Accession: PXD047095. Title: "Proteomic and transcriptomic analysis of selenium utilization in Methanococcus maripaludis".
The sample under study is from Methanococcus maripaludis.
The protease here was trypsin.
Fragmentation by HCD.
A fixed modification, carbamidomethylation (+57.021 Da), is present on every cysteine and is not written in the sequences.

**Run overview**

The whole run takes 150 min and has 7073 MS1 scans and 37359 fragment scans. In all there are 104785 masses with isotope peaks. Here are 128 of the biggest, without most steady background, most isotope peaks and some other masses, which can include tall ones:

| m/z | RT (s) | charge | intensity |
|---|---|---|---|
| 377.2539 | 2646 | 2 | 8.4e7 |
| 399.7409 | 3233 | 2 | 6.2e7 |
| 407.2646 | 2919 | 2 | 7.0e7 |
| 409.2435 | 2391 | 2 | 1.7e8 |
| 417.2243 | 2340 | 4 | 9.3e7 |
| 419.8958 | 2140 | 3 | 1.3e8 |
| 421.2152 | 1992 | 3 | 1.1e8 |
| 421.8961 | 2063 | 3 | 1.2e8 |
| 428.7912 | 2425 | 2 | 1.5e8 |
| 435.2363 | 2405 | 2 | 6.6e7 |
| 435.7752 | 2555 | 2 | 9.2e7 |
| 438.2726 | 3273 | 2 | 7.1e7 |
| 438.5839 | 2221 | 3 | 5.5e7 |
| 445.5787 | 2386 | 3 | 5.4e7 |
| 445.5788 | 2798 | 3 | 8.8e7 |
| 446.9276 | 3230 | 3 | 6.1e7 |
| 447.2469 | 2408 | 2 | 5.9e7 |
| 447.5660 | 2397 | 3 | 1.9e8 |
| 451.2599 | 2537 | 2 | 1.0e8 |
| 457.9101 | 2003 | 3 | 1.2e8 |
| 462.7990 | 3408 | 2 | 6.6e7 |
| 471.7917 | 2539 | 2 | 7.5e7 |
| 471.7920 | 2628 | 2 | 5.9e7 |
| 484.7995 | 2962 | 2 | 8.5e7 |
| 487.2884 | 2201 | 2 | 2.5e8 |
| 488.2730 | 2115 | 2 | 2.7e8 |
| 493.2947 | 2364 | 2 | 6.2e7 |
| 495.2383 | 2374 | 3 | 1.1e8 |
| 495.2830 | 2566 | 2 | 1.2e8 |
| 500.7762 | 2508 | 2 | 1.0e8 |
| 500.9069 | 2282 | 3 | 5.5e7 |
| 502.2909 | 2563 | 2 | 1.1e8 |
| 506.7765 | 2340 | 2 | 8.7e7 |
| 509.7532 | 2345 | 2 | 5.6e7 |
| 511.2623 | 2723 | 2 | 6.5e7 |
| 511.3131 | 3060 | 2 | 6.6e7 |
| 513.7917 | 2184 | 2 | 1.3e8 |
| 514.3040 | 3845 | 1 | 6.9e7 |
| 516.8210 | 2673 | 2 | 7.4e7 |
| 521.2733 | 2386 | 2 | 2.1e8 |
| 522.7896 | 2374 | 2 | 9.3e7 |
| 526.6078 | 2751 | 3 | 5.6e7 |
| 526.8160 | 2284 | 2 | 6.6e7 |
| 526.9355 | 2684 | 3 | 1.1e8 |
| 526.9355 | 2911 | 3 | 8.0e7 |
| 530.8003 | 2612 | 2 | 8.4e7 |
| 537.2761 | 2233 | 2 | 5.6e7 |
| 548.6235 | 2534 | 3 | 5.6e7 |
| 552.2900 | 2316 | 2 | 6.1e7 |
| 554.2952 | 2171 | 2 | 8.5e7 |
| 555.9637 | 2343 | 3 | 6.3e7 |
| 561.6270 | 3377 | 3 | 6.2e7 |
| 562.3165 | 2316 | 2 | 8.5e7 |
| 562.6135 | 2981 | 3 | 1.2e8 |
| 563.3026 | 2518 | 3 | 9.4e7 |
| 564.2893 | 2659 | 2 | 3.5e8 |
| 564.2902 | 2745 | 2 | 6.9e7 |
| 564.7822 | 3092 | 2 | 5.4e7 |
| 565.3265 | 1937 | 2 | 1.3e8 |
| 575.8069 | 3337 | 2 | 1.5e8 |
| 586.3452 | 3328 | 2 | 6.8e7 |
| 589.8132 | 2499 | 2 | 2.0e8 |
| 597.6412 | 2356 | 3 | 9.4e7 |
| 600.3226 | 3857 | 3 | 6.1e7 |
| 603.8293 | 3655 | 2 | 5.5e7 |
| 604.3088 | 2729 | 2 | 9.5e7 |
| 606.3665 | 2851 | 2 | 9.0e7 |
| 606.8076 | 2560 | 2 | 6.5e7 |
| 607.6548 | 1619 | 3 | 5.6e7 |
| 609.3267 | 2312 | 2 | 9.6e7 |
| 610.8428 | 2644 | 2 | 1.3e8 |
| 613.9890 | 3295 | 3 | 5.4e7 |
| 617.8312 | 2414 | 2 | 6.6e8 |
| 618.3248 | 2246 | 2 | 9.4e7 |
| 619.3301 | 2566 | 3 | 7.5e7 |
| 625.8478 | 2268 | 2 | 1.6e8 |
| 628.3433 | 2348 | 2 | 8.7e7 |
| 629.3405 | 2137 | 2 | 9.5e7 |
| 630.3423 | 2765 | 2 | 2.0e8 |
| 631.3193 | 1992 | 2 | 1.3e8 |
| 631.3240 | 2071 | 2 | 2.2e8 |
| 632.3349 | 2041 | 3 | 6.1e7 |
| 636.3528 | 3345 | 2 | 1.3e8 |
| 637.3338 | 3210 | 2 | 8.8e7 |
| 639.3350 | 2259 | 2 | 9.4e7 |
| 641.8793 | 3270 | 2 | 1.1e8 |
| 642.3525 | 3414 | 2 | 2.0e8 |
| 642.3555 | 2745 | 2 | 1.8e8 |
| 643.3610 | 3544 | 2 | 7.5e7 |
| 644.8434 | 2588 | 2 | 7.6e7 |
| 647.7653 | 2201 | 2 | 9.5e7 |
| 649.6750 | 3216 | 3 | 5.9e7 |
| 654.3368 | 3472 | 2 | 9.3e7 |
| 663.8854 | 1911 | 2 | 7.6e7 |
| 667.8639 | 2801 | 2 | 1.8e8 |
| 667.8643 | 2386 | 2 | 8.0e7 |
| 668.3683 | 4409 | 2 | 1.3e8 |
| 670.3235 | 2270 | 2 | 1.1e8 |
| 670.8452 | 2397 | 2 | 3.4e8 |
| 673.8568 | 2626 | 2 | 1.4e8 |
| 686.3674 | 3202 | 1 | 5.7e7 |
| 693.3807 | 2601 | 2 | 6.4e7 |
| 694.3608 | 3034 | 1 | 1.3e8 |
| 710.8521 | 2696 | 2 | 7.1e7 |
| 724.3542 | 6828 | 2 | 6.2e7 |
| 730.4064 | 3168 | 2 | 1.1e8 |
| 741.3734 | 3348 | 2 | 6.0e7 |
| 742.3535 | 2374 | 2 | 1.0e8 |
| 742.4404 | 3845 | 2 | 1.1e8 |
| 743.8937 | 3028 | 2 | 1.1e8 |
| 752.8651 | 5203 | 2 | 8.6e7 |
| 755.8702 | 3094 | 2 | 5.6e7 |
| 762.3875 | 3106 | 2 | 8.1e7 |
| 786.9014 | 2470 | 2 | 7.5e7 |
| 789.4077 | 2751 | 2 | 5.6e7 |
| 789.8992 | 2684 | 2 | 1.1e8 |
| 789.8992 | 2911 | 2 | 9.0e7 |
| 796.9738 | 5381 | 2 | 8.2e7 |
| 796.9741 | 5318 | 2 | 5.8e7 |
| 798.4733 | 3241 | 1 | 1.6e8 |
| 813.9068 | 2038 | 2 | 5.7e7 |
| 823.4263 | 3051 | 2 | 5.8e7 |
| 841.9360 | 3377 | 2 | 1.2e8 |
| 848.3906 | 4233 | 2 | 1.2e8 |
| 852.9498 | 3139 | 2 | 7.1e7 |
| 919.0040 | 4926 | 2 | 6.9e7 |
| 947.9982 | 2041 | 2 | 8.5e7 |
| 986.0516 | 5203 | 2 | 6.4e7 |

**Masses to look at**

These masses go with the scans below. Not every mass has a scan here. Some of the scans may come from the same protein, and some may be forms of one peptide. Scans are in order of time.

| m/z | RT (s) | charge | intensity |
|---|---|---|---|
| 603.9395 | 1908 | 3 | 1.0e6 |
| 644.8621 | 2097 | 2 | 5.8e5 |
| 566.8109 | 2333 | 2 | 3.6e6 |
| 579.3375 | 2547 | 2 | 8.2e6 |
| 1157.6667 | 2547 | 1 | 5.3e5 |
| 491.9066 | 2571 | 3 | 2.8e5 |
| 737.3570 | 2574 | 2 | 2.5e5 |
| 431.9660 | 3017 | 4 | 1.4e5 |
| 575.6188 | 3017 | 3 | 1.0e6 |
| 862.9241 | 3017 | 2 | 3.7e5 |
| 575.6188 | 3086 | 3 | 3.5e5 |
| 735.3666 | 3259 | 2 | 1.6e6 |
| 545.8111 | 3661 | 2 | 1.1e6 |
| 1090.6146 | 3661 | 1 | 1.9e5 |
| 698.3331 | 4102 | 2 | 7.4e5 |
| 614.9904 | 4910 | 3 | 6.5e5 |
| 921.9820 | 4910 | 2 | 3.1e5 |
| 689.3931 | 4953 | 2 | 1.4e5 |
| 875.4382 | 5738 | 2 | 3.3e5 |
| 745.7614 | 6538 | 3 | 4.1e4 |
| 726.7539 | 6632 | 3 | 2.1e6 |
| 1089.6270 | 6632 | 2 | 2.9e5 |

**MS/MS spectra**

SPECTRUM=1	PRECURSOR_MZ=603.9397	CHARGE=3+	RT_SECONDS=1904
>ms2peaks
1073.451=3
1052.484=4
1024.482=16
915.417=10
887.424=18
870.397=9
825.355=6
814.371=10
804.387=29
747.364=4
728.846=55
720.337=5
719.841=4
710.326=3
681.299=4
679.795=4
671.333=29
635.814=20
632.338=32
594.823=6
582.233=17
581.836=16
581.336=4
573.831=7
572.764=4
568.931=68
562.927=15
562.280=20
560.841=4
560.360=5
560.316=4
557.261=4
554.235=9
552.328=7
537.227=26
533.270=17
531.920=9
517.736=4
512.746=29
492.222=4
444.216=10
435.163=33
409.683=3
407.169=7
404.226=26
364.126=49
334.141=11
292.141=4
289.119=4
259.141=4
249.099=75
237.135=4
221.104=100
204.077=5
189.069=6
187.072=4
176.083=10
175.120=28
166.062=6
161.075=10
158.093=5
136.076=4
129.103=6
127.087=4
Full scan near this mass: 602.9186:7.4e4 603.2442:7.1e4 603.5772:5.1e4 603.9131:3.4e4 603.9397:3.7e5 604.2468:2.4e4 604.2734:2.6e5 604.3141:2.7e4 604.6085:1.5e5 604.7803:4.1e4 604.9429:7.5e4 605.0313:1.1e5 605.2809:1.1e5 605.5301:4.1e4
Ranking: no peptide assigned

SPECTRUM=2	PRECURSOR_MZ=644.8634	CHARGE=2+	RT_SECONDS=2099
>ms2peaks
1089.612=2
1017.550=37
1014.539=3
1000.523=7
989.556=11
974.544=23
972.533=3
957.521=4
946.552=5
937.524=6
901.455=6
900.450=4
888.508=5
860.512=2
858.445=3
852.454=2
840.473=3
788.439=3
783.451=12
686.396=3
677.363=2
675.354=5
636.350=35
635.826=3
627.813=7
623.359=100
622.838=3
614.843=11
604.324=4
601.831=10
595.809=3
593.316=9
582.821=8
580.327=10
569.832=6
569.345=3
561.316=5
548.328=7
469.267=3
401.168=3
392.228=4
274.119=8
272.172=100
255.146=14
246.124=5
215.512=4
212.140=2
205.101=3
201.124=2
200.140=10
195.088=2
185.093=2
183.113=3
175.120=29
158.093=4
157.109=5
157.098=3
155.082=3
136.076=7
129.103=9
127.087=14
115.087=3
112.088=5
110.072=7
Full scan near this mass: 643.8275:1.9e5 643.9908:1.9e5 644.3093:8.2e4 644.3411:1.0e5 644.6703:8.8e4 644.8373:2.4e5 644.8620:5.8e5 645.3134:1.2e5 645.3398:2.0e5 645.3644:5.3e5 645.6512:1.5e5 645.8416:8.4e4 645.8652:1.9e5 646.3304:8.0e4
Ranking:
1. RGQK(+43.01)VYLEPR | 0.35
Peaks accounted for:
112.088: R-NH3 immonium
136.076: Y immonium
157.109: y1-H2O
158.093: y1-NH3
175.120: y1
255.146: y2-NH3
272.172: y2
636.350: parent-NH3++
677.363: y5
860.512: a7
888.508: b7
989.556: a8
1000.523: b8-NH3
1017.550: b8

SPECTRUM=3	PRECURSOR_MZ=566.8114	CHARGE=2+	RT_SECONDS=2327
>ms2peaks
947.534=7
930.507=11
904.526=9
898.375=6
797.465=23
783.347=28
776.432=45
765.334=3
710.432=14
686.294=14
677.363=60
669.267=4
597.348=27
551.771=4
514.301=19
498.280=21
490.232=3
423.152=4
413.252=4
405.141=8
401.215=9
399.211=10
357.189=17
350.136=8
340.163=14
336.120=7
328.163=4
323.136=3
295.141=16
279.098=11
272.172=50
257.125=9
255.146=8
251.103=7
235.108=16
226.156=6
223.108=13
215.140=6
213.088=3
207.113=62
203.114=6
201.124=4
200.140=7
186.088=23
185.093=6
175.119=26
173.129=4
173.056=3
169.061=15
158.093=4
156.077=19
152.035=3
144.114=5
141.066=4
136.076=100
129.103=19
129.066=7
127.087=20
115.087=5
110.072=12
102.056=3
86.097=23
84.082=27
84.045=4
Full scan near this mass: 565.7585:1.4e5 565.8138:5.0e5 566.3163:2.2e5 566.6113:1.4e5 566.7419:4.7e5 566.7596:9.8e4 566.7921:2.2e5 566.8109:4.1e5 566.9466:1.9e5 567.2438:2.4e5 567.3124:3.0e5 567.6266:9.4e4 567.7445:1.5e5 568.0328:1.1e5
Ranking:
1. GQK(+43.01)VYLEPR | 0.90
Peaks accounted for:
84.045: E-H2O immonium
86.097: L/I immonium
102.056: E immonium
136.076: Y immonium
158.093: a2
169.061: b2-NH3
175.119: y1
186.088: b2
255.146: y2-NH3
272.172: y2
340.163: b3-NH3
357.189: b3
401.215: y3
514.301: y4
677.363: y5
776.432: y6
930.507: y7-NH3
947.534: y7

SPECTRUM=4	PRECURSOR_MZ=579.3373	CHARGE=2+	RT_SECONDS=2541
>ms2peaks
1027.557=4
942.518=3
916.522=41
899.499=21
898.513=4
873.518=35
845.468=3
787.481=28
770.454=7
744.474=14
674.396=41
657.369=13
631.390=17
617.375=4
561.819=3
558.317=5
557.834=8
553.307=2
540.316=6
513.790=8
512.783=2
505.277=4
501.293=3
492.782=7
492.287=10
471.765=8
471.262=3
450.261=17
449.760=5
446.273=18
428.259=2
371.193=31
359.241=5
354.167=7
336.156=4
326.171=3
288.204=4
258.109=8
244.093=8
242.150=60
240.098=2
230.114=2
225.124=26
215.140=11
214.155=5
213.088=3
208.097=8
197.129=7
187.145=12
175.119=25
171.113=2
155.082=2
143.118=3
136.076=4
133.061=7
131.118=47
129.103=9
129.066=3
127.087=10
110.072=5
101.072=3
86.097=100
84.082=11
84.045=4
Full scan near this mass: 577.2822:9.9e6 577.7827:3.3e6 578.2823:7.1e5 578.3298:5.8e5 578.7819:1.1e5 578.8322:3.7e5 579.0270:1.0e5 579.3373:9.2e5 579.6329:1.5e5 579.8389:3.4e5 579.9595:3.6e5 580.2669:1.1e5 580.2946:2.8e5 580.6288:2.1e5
Ranking:
1. LQEIGK(+43.01)SAIR | 0.90
Peaks accounted for:
84.045: E-H2O immonium
86.097: L/I immonium
101.072: Q immonium
143.118: int IG-CO
171.113: int IG
175.119: y1
214.155: a2
225.124: b2-NH3
230.114: int QE-CO
240.098: int QE-H2O
242.150: b2
258.109: int QE
288.204: y2
354.167: b3-NH3
359.241: y3
371.193: b3
428.259: y4-H2O
446.273: y4
449.760: y8-H2O++
513.790: y9-H2O++
617.375: y5
657.369: y6-NH3
674.396: y6
770.454: y7-NH3
787.481: y7
898.513: y8-H2O
899.499: y8-NH3
916.522: y8
1027.557: y9-NH3

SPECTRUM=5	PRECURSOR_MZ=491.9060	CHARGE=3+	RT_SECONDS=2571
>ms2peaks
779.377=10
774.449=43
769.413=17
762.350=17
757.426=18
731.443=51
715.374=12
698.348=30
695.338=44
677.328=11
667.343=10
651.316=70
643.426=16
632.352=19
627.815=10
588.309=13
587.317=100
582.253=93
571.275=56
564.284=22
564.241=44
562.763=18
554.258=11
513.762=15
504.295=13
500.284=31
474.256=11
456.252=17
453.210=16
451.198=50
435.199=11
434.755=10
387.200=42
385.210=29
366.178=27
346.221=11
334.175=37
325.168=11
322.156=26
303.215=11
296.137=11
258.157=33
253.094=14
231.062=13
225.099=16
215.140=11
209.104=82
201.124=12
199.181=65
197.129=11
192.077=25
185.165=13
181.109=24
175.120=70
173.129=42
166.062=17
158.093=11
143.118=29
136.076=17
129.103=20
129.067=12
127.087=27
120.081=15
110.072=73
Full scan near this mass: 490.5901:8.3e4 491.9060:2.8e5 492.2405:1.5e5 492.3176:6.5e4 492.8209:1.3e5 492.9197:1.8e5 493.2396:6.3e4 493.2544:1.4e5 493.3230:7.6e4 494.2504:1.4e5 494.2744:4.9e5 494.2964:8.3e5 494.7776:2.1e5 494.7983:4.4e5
Ranking:
1. LDHSEIQSLEM(+15.99)R | 0.99
Peaks accounted for:
110.072: H immonium
158.093: y1-NH3
175.120: y1
201.124: a2
258.157: y2-CH4SO
322.156: y2
366.178: b3
387.200: y3-CH4SO
435.199: b4-H2O
451.198: y3
453.210: b4
500.284: y4-CH4SO
554.258: a5
564.241: b5-H2O
564.284: y4
582.253: b5
587.317: y5-CH4SO
651.316: y5
667.343: a6
677.328: b6-H2O
695.338: b6
715.374: y6-CH4SO
762.350: y6-NH3
779.377: y6

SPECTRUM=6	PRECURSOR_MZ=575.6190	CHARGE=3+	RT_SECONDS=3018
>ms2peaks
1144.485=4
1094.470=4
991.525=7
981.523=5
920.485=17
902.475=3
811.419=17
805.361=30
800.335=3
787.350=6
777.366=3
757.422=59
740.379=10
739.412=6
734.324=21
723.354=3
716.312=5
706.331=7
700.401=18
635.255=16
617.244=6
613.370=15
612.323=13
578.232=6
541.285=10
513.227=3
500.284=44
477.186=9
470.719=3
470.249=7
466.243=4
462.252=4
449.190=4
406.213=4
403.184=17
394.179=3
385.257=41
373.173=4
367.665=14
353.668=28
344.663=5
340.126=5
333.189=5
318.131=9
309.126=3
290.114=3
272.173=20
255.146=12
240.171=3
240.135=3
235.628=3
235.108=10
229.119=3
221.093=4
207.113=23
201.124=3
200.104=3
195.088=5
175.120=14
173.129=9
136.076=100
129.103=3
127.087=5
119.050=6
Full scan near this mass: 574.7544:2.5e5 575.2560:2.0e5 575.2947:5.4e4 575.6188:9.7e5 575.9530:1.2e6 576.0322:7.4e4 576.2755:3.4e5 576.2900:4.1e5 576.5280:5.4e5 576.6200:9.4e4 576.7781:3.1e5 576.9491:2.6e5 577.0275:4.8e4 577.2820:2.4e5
Ranking:
1. DSHHTGVAYGSIDIPR | 0.99
Peaks accounted for:
136.076: Y immonium
173.129: int SI-CO
175.120: y1
201.124: int SI
207.113: int AY-CO
221.093: int YG
229.119: int ID
235.108: int AY
255.146: y2-NH3
272.173: y2
309.126: b6-H2O++
318.131: b6++
340.126: b3
367.665: b7++
373.173: int GSID
385.257: y3
394.179: b8-H2O++
403.184: b8++
449.190: a4
477.186: b4
500.284: y4
513.227: b10++
578.232: b5
613.370: y5
617.244: b6-H2O
635.255: b6
700.401: y6
706.331: a7
716.312: b7-H2O
734.324: b7
739.412: y7-H2O
757.422: y7
777.366: a8
787.350: b8-H2O
805.361: b8
902.475: y8-H2O
920.485: y8
991.525: y9
1094.470: b11-H2O

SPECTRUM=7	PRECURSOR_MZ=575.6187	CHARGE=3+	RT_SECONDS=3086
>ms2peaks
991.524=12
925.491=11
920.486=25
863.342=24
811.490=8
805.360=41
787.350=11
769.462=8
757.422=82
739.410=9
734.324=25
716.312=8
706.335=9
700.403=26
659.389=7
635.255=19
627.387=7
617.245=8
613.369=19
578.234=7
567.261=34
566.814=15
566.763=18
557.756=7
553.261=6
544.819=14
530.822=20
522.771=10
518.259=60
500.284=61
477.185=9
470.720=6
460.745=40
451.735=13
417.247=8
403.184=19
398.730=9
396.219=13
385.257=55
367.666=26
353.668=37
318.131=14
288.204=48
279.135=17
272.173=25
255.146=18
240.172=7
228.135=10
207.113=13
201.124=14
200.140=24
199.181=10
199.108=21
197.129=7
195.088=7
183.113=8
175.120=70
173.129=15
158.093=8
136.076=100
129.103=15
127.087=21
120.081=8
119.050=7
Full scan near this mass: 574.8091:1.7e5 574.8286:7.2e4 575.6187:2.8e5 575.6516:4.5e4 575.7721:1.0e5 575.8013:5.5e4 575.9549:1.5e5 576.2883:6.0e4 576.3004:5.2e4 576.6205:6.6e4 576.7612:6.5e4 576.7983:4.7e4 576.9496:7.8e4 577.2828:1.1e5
The same precursor as scan 6. Recurring here: scan 6's y2, y3, y4, y5, y6, y7, y8 and y9.
Ranking:
1. DSHHTGVAYGSIDIPR | 0.99
Peaks accounted for:
136.076: Y immonium
158.093: y1-NH3
173.129: int SI-CO
175.120: y1
183.113: int SI-H2O
201.124: int SI
228.135: int GVA
255.146: y2-NH3
272.173: y2
318.131: b6++
367.666: b7++
385.257: y3
403.184: b8++
460.745: y8++
477.185: b4
500.284: y4
578.234: b5
613.369: y5
617.245: b6-H2O
635.255: b6
700.403: y6
716.312: b7-H2O
734.324: b7
739.410: y7-H2O
757.422: y7
787.350: b8-H2O
805.360: b8
920.486: y8
991.524: y9

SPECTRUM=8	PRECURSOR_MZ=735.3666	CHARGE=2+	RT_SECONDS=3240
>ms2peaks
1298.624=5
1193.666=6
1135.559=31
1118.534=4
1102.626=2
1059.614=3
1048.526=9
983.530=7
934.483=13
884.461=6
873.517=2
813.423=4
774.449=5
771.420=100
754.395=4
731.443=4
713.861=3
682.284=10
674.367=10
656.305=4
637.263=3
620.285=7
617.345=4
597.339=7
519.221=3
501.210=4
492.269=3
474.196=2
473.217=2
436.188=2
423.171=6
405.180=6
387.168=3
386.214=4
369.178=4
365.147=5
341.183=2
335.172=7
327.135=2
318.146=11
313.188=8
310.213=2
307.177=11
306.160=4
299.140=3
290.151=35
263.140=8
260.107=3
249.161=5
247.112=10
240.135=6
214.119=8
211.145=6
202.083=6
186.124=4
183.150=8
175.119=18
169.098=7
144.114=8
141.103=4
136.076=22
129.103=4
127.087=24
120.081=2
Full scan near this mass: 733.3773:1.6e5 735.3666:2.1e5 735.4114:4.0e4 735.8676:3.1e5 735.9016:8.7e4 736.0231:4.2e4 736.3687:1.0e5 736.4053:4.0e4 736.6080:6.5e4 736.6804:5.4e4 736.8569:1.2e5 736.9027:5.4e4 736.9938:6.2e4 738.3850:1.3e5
Ranking:
1. K(+43.01)YSNYPGPTLMR | 0.80
2. (+43.01)-KYSNYPGPTLMR | 0.05
Positional isomers that this scan does not fully resolve.
Fragments explained for the leading candidate:
136.076: Y immonium
144.114: a1
175.119: y1
202.083: int SN
306.160: y2
307.177: a2
318.146: b2-NH3
335.172: b2
365.147: int YSN
386.214: y7++
405.180: b3-NH3
519.221: b4-NH3
617.345: y5
674.367: y6
682.284: b5-NH3
754.395: y7-NH3
771.420: y7
934.483: y8
1048.526: y9
1118.534: y10-NH3
1135.559: y10
1298.624: y11

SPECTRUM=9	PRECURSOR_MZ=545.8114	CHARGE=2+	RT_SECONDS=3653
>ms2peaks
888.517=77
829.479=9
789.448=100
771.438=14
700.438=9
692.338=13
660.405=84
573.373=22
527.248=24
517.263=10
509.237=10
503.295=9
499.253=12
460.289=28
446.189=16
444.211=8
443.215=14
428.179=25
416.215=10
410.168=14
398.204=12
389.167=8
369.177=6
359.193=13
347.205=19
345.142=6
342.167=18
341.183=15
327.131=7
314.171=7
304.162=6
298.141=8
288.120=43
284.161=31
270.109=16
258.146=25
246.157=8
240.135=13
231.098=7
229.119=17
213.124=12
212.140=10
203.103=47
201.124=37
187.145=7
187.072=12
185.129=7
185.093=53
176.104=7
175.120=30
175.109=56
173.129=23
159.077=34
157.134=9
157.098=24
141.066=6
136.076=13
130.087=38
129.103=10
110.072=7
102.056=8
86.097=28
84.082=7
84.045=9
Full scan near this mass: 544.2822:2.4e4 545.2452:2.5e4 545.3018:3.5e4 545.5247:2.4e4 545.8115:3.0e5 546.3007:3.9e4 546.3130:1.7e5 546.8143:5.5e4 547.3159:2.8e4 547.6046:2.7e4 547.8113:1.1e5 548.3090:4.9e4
Ranking:
1. TTVESLLTAR | 0.99
Peaks accounted for:
84.045: E-H2O immonium
86.097: L/I immonium
102.056: E immonium
173.129: int TV-CO
175.109: a2
175.120: y1
185.093: b2-H2O
201.124: int TV
203.103: b2
229.119: int VE
246.157: y2
284.161: b3-H2O
347.205: y3
460.289: y4
573.373: y5
660.405: y6
771.438: y7-H2O
789.448: y7
888.517: y8

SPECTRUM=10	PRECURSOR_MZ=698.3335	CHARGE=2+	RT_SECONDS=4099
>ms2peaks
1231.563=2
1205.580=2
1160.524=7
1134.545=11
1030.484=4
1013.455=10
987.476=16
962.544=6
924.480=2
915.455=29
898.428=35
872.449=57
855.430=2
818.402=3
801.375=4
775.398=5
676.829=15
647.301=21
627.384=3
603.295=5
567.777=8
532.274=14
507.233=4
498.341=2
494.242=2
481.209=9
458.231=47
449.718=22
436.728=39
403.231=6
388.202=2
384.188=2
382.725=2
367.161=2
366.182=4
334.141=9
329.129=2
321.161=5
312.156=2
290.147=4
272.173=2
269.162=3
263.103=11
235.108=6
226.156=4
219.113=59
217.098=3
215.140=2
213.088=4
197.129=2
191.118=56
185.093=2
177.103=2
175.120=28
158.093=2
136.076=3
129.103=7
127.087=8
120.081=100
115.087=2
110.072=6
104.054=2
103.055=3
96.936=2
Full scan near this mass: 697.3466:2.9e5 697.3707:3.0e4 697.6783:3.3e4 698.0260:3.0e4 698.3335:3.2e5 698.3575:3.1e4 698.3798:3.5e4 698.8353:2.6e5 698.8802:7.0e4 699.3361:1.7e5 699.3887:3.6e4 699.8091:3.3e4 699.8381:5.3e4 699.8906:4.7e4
Ranking: unidentified

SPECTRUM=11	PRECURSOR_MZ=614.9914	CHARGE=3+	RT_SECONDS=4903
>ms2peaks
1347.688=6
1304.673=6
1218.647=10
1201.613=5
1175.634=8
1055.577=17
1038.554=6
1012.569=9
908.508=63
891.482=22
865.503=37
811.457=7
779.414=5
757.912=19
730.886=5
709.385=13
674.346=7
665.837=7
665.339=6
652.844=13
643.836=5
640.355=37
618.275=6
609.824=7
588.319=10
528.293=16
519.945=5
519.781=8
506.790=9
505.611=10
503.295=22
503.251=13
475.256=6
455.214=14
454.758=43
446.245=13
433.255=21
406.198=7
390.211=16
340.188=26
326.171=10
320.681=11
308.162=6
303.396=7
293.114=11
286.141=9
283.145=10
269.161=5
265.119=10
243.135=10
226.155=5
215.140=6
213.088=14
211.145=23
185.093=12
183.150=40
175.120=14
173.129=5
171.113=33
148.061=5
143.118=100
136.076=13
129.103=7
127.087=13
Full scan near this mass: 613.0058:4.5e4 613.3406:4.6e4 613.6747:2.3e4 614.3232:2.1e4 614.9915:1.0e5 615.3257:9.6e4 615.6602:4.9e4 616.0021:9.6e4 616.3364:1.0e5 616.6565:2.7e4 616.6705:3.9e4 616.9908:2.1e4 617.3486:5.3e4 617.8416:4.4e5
Ranking:
1. GIDPLEYFPK(+43.01)HIQSR | 0.90
Peaks accounted for:
136.076: Y immonium
143.118: a2
171.113: b2
175.120: y1
183.150: int PL-CO
185.093: int DP-CO
211.145: int PL
213.088: int DP
215.140: int LE-CO
243.135: int LE
265.119: int EY-CO
269.161: int PK(+43.01)
286.141: b3
293.114: int EY
320.681: y5++
326.171: int IDP
340.188: int PLE
390.211: y3
406.198: int LEY
446.245: y7-NH3++
454.758: y7++
455.214: int DPLE
503.251: int PLEY
503.295: y4
519.781: y8-NH3++
519.945: y12+++
528.293: y8++
609.824: y9++
640.355: y5
665.339: y10-H2O++
665.837: y10-NH3++
674.346: y10++
730.886: y11++
779.414: y12++
811.457: y6
891.482: y7-NH3
908.508: y7
1038.554: y8-NH3
1055.577: y8
1201.613: y9-NH3
1218.647: y9
1347.688: y10

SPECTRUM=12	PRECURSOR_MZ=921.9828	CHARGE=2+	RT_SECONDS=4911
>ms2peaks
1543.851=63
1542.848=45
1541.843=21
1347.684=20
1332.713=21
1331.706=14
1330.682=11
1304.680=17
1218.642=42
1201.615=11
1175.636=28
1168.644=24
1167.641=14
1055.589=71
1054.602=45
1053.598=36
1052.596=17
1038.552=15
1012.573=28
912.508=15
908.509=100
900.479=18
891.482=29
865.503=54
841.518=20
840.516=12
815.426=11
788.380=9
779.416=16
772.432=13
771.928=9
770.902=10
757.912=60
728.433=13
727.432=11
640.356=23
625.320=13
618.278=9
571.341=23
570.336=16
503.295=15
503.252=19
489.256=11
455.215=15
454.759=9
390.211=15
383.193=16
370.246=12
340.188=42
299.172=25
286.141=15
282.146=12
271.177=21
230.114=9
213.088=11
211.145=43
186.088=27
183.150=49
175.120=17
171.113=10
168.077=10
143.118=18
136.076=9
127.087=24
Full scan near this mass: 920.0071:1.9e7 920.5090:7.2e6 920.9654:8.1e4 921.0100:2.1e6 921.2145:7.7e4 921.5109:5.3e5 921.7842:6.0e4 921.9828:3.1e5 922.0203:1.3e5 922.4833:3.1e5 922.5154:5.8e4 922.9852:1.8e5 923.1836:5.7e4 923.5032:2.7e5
Same neutral mass as scan 11, at another charge and at about the same time. Shared peaks include that scan's y3, y4, y5, y7, y7++, y9, y10 and y12++.
Ranking:
1. GIDPLEYFPK(+43.01)HIQSR | 0.90
Peaks accounted for:
136.076: Y immonium
143.118: a2
171.113: b2
175.120: y1
286.141: b3
340.188: int PLE
383.193: b4
390.211: y3
454.759: y7++
455.215: int DPLE
503.252: int PLEY
503.295: y4
625.320: b6
640.356: y5
770.902: y12-NH3++
779.416: y12++
788.380: b7
891.482: y7-NH3
908.509: y7
1038.552: y8-NH3
1201.615: y9-NH3
1218.642: y9
1347.684: y10

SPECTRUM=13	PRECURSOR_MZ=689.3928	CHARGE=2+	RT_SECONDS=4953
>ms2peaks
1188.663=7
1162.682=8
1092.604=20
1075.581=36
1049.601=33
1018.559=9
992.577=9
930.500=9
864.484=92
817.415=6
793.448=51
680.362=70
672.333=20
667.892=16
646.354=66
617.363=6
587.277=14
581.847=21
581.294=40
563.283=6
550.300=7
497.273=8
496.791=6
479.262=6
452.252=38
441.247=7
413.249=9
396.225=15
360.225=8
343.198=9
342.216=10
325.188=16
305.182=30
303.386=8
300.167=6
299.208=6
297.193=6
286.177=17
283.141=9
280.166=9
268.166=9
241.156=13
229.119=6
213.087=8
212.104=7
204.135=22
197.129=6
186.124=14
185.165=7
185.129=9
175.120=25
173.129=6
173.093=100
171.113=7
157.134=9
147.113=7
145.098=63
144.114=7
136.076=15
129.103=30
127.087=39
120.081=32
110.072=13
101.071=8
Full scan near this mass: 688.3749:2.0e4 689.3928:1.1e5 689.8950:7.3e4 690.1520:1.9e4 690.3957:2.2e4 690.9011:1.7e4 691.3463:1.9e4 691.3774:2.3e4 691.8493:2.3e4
Ranking: unknown

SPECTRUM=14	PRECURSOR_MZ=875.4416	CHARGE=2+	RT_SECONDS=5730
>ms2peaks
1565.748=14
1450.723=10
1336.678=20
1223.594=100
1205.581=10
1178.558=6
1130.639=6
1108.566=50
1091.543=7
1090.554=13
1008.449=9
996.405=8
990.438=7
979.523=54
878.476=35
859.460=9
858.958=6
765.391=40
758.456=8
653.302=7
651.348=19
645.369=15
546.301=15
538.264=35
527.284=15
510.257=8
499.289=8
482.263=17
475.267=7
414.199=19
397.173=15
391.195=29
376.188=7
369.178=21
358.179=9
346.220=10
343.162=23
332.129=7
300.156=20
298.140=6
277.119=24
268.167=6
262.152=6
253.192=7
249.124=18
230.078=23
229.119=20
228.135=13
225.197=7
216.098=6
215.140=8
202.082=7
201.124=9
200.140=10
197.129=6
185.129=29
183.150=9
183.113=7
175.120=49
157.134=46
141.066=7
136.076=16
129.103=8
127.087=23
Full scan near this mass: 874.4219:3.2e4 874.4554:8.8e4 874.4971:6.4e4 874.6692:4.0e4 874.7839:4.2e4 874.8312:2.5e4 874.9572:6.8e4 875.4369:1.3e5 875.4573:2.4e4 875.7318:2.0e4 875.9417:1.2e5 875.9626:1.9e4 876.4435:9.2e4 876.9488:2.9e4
Ranking:
1. ALDNLDETLNLFSER | 0.99
Peaks accounted for:
157.134: a2
175.120: y1
185.129: b2
197.129: int TL-H2O
200.140: int NL-CO
201.124: int LD-CO
202.082: int DN-CO
215.140: int TL
228.135: int NL
229.119: int LD
230.078: int DN
300.156: b3
343.162: int LDN
391.195: y3
397.173: b4-NH3
414.199: b4
499.289: a5
510.257: b5-NH3
527.284: b5
538.264: y4
651.348: y5
765.391: y6
878.476: y7
979.523: y8
1090.554: y9-H2O
1091.543: y9-NH3
1108.566: y9
1205.581: y10-H2O
1223.594: y10
1336.678: y11
1450.723: y12
1565.748: y13

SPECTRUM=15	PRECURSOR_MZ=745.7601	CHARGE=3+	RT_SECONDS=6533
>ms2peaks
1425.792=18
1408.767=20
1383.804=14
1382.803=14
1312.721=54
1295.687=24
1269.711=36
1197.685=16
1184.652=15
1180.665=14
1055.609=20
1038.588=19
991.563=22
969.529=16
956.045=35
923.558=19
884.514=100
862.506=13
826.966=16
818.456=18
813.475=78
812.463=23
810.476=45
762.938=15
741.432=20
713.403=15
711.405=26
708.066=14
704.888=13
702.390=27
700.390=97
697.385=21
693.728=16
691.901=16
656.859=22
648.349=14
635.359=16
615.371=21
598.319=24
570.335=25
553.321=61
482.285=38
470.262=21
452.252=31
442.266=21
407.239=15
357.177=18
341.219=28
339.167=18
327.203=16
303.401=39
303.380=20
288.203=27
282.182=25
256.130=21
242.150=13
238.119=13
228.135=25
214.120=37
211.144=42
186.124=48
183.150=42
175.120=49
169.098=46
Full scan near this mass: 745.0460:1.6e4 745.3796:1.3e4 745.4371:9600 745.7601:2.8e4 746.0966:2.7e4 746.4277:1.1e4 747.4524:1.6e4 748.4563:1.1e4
Ranking:
1. LPASTIQVIGAEK(+100.02)ALFAHLR | 0.75
Peaks accounted for:
175.120: y1
183.150: a2
211.144: b2
238.119: int PAS-H2O
242.150: int IGA
256.130: int PAS
282.182: b3
288.203: y2
341.219: int IQV
357.177: int PAST
442.266: a5
452.252: b5-H2O
470.262: b5
598.319: int PASTIQ
648.349: y11-NH3++
656.859: y11++
704.888: b13++
708.066: y19+++
711.405: b7
713.403: y12++
762.938: y13++
810.476: b8
818.456: y14-NH3++
826.966: y14++
923.558: b9
1038.588: y8-NH3
1055.609: y8
1180.665: b12
1184.652: y9
1295.687: y11-NH3
1312.721: y11
1408.767: b13
1425.792: y12

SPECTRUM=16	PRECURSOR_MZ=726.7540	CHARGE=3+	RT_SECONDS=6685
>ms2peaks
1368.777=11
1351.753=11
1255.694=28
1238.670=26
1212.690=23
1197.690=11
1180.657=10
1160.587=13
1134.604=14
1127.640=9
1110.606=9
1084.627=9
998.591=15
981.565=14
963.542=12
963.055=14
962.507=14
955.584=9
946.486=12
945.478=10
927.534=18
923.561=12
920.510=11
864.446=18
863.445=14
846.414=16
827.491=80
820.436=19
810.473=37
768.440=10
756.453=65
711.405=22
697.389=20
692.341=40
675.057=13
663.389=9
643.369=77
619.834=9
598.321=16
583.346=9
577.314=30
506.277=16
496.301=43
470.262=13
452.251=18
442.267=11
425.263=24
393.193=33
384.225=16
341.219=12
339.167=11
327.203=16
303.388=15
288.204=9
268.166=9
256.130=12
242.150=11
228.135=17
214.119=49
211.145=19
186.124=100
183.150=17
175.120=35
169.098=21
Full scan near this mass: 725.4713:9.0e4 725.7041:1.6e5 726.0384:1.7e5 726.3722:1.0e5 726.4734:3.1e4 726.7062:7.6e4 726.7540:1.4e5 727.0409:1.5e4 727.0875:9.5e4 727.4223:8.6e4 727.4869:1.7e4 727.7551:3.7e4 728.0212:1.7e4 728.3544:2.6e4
Ranking:
1. LPASTIQVIGAEK(+43.01)ALFAHLR | 0.90
Peaks accounted for:
169.098: int PA
175.120: y1
183.150: a2
211.145: b2
228.135: int QV
242.150: int IQ
256.130: int PAS
288.204: y2
341.219: int IQV
425.263: y3
442.267: a5
452.251: b5-H2O
470.262: b5
496.301: y4
583.346: b6
598.321: int PASTIQ
619.834: y11-NH3++
643.369: y5
711.405: b7
756.453: y6
768.440: b15++
810.473: b8
827.491: y7
923.561: b9
981.565: y8-NH3
998.591: y8
1110.606: y9-NH3
1127.640: y9
1180.657: b12
1238.670: y11-NH3
1255.694: y11
1351.753: b13
1368.777: y12

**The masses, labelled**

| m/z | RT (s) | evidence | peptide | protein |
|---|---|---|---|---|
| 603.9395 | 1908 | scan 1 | unassigned | - |
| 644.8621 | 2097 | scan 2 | RGQK(+43.01)VYLEPR (only a guess) | MMP1067, if the peptide is right |
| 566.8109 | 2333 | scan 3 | GQK(+43.01)VYLEPR | MMP1067 |
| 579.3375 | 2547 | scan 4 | LQEIGK(+43.01)SAIR | MMP1067 |
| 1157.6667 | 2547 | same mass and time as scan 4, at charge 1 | LQEIGK(+43.01)SAIR | MMP1067 |
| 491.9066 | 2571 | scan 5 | LDHSEIQSLEM(+15.99)R | Uncharacterized protein (A0A2L1CAF4) |
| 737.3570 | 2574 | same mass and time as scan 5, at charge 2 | LDHSEIQSLEM(+15.99)R | Uncharacterized protein (A0A2L1CAF4) |
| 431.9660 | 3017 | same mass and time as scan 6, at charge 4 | DSHHTGVAYGSIDIPR | HD domain-containing protein (A0A7J9S6A1) |
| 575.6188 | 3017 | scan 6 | DSHHTGVAYGSIDIPR | HD domain-containing protein (A0A7J9S6A1) |
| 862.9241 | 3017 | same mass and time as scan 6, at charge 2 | DSHHTGVAYGSIDIPR | HD domain-containing protein (A0A7J9S6A1) |
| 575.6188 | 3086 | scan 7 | DSHHTGVAYGSIDIPR | HD domain-containing protein (A0A7J9S6A1) |
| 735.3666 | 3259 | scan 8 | K(+43.01)YSNYPGPTLMR (site uncertain) | MMP1067 |
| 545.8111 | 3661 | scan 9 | TTVESLLTAR | HD domain-containing protein (A0A7J9S6A1) |
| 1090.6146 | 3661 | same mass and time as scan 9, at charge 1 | TTVESLLTAR | HD domain-containing protein (A0A7J9S6A1) |
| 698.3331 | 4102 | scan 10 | unassigned | - |
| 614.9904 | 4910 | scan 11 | GIDPLEYFPK(+43.01)HIQSR | Uncharacterized protein (A0A2L1CAF4) |
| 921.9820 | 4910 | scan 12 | GIDPLEYFPK(+43.01)HIQSR | Uncharacterized protein (A0A2L1CAF4) |
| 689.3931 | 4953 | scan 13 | unassigned | - |
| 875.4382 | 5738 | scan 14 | ALDNLDETLNLFSER | Nucleolar protein 56 (A0A7J9NLS1) |
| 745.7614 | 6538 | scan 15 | LPASTIQVIGAEK(+100.02)ALFAHLR (uncertain) | Nucleolar protein 56 (A0A7J9NLS1), if the peptide is right |
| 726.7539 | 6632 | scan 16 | LPASTIQVIGAEK(+43.01)ALFAHLR | Nucleolar protein 56 (A0A7J9NLS1) |
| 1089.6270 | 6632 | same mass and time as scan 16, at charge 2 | LPASTIQVIGAEK(+43.01)ALFAHLR | Nucleolar protein 56 (A0A7J9NLS1) |

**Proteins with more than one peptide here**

- Scans 3, 4 and 8: 3 peptides of Uncharacterized iron-sulfur protein MMP1067 (MMP1067, Q6LYC4). These scans cover residues 151-162, 277-286 and 391-399 of its 494 residues. Scan 2 may belong here too.
- Scans 5, 11 and 12: 2 peptides of Uncharacterized protein (H0S71_05695, A0A2L1CAF4). These scans cover residues 116-127 and 179-193 of its 199 residues.
- Scans 6, 7 and 9: 2 peptides of HD domain-containing protein (HNP88_000150, A0A7J9S6A1). These scans cover residues 154-169 and 191-200 of its 458 residues.
- Scans 14 and 16: 2 peptides of Nucleolar protein 56 (HNP88_000589, A0A7J9NLS1). These scans cover residues 137-151 and 280-299 of its 477 residues. Scan 15 may belong here too.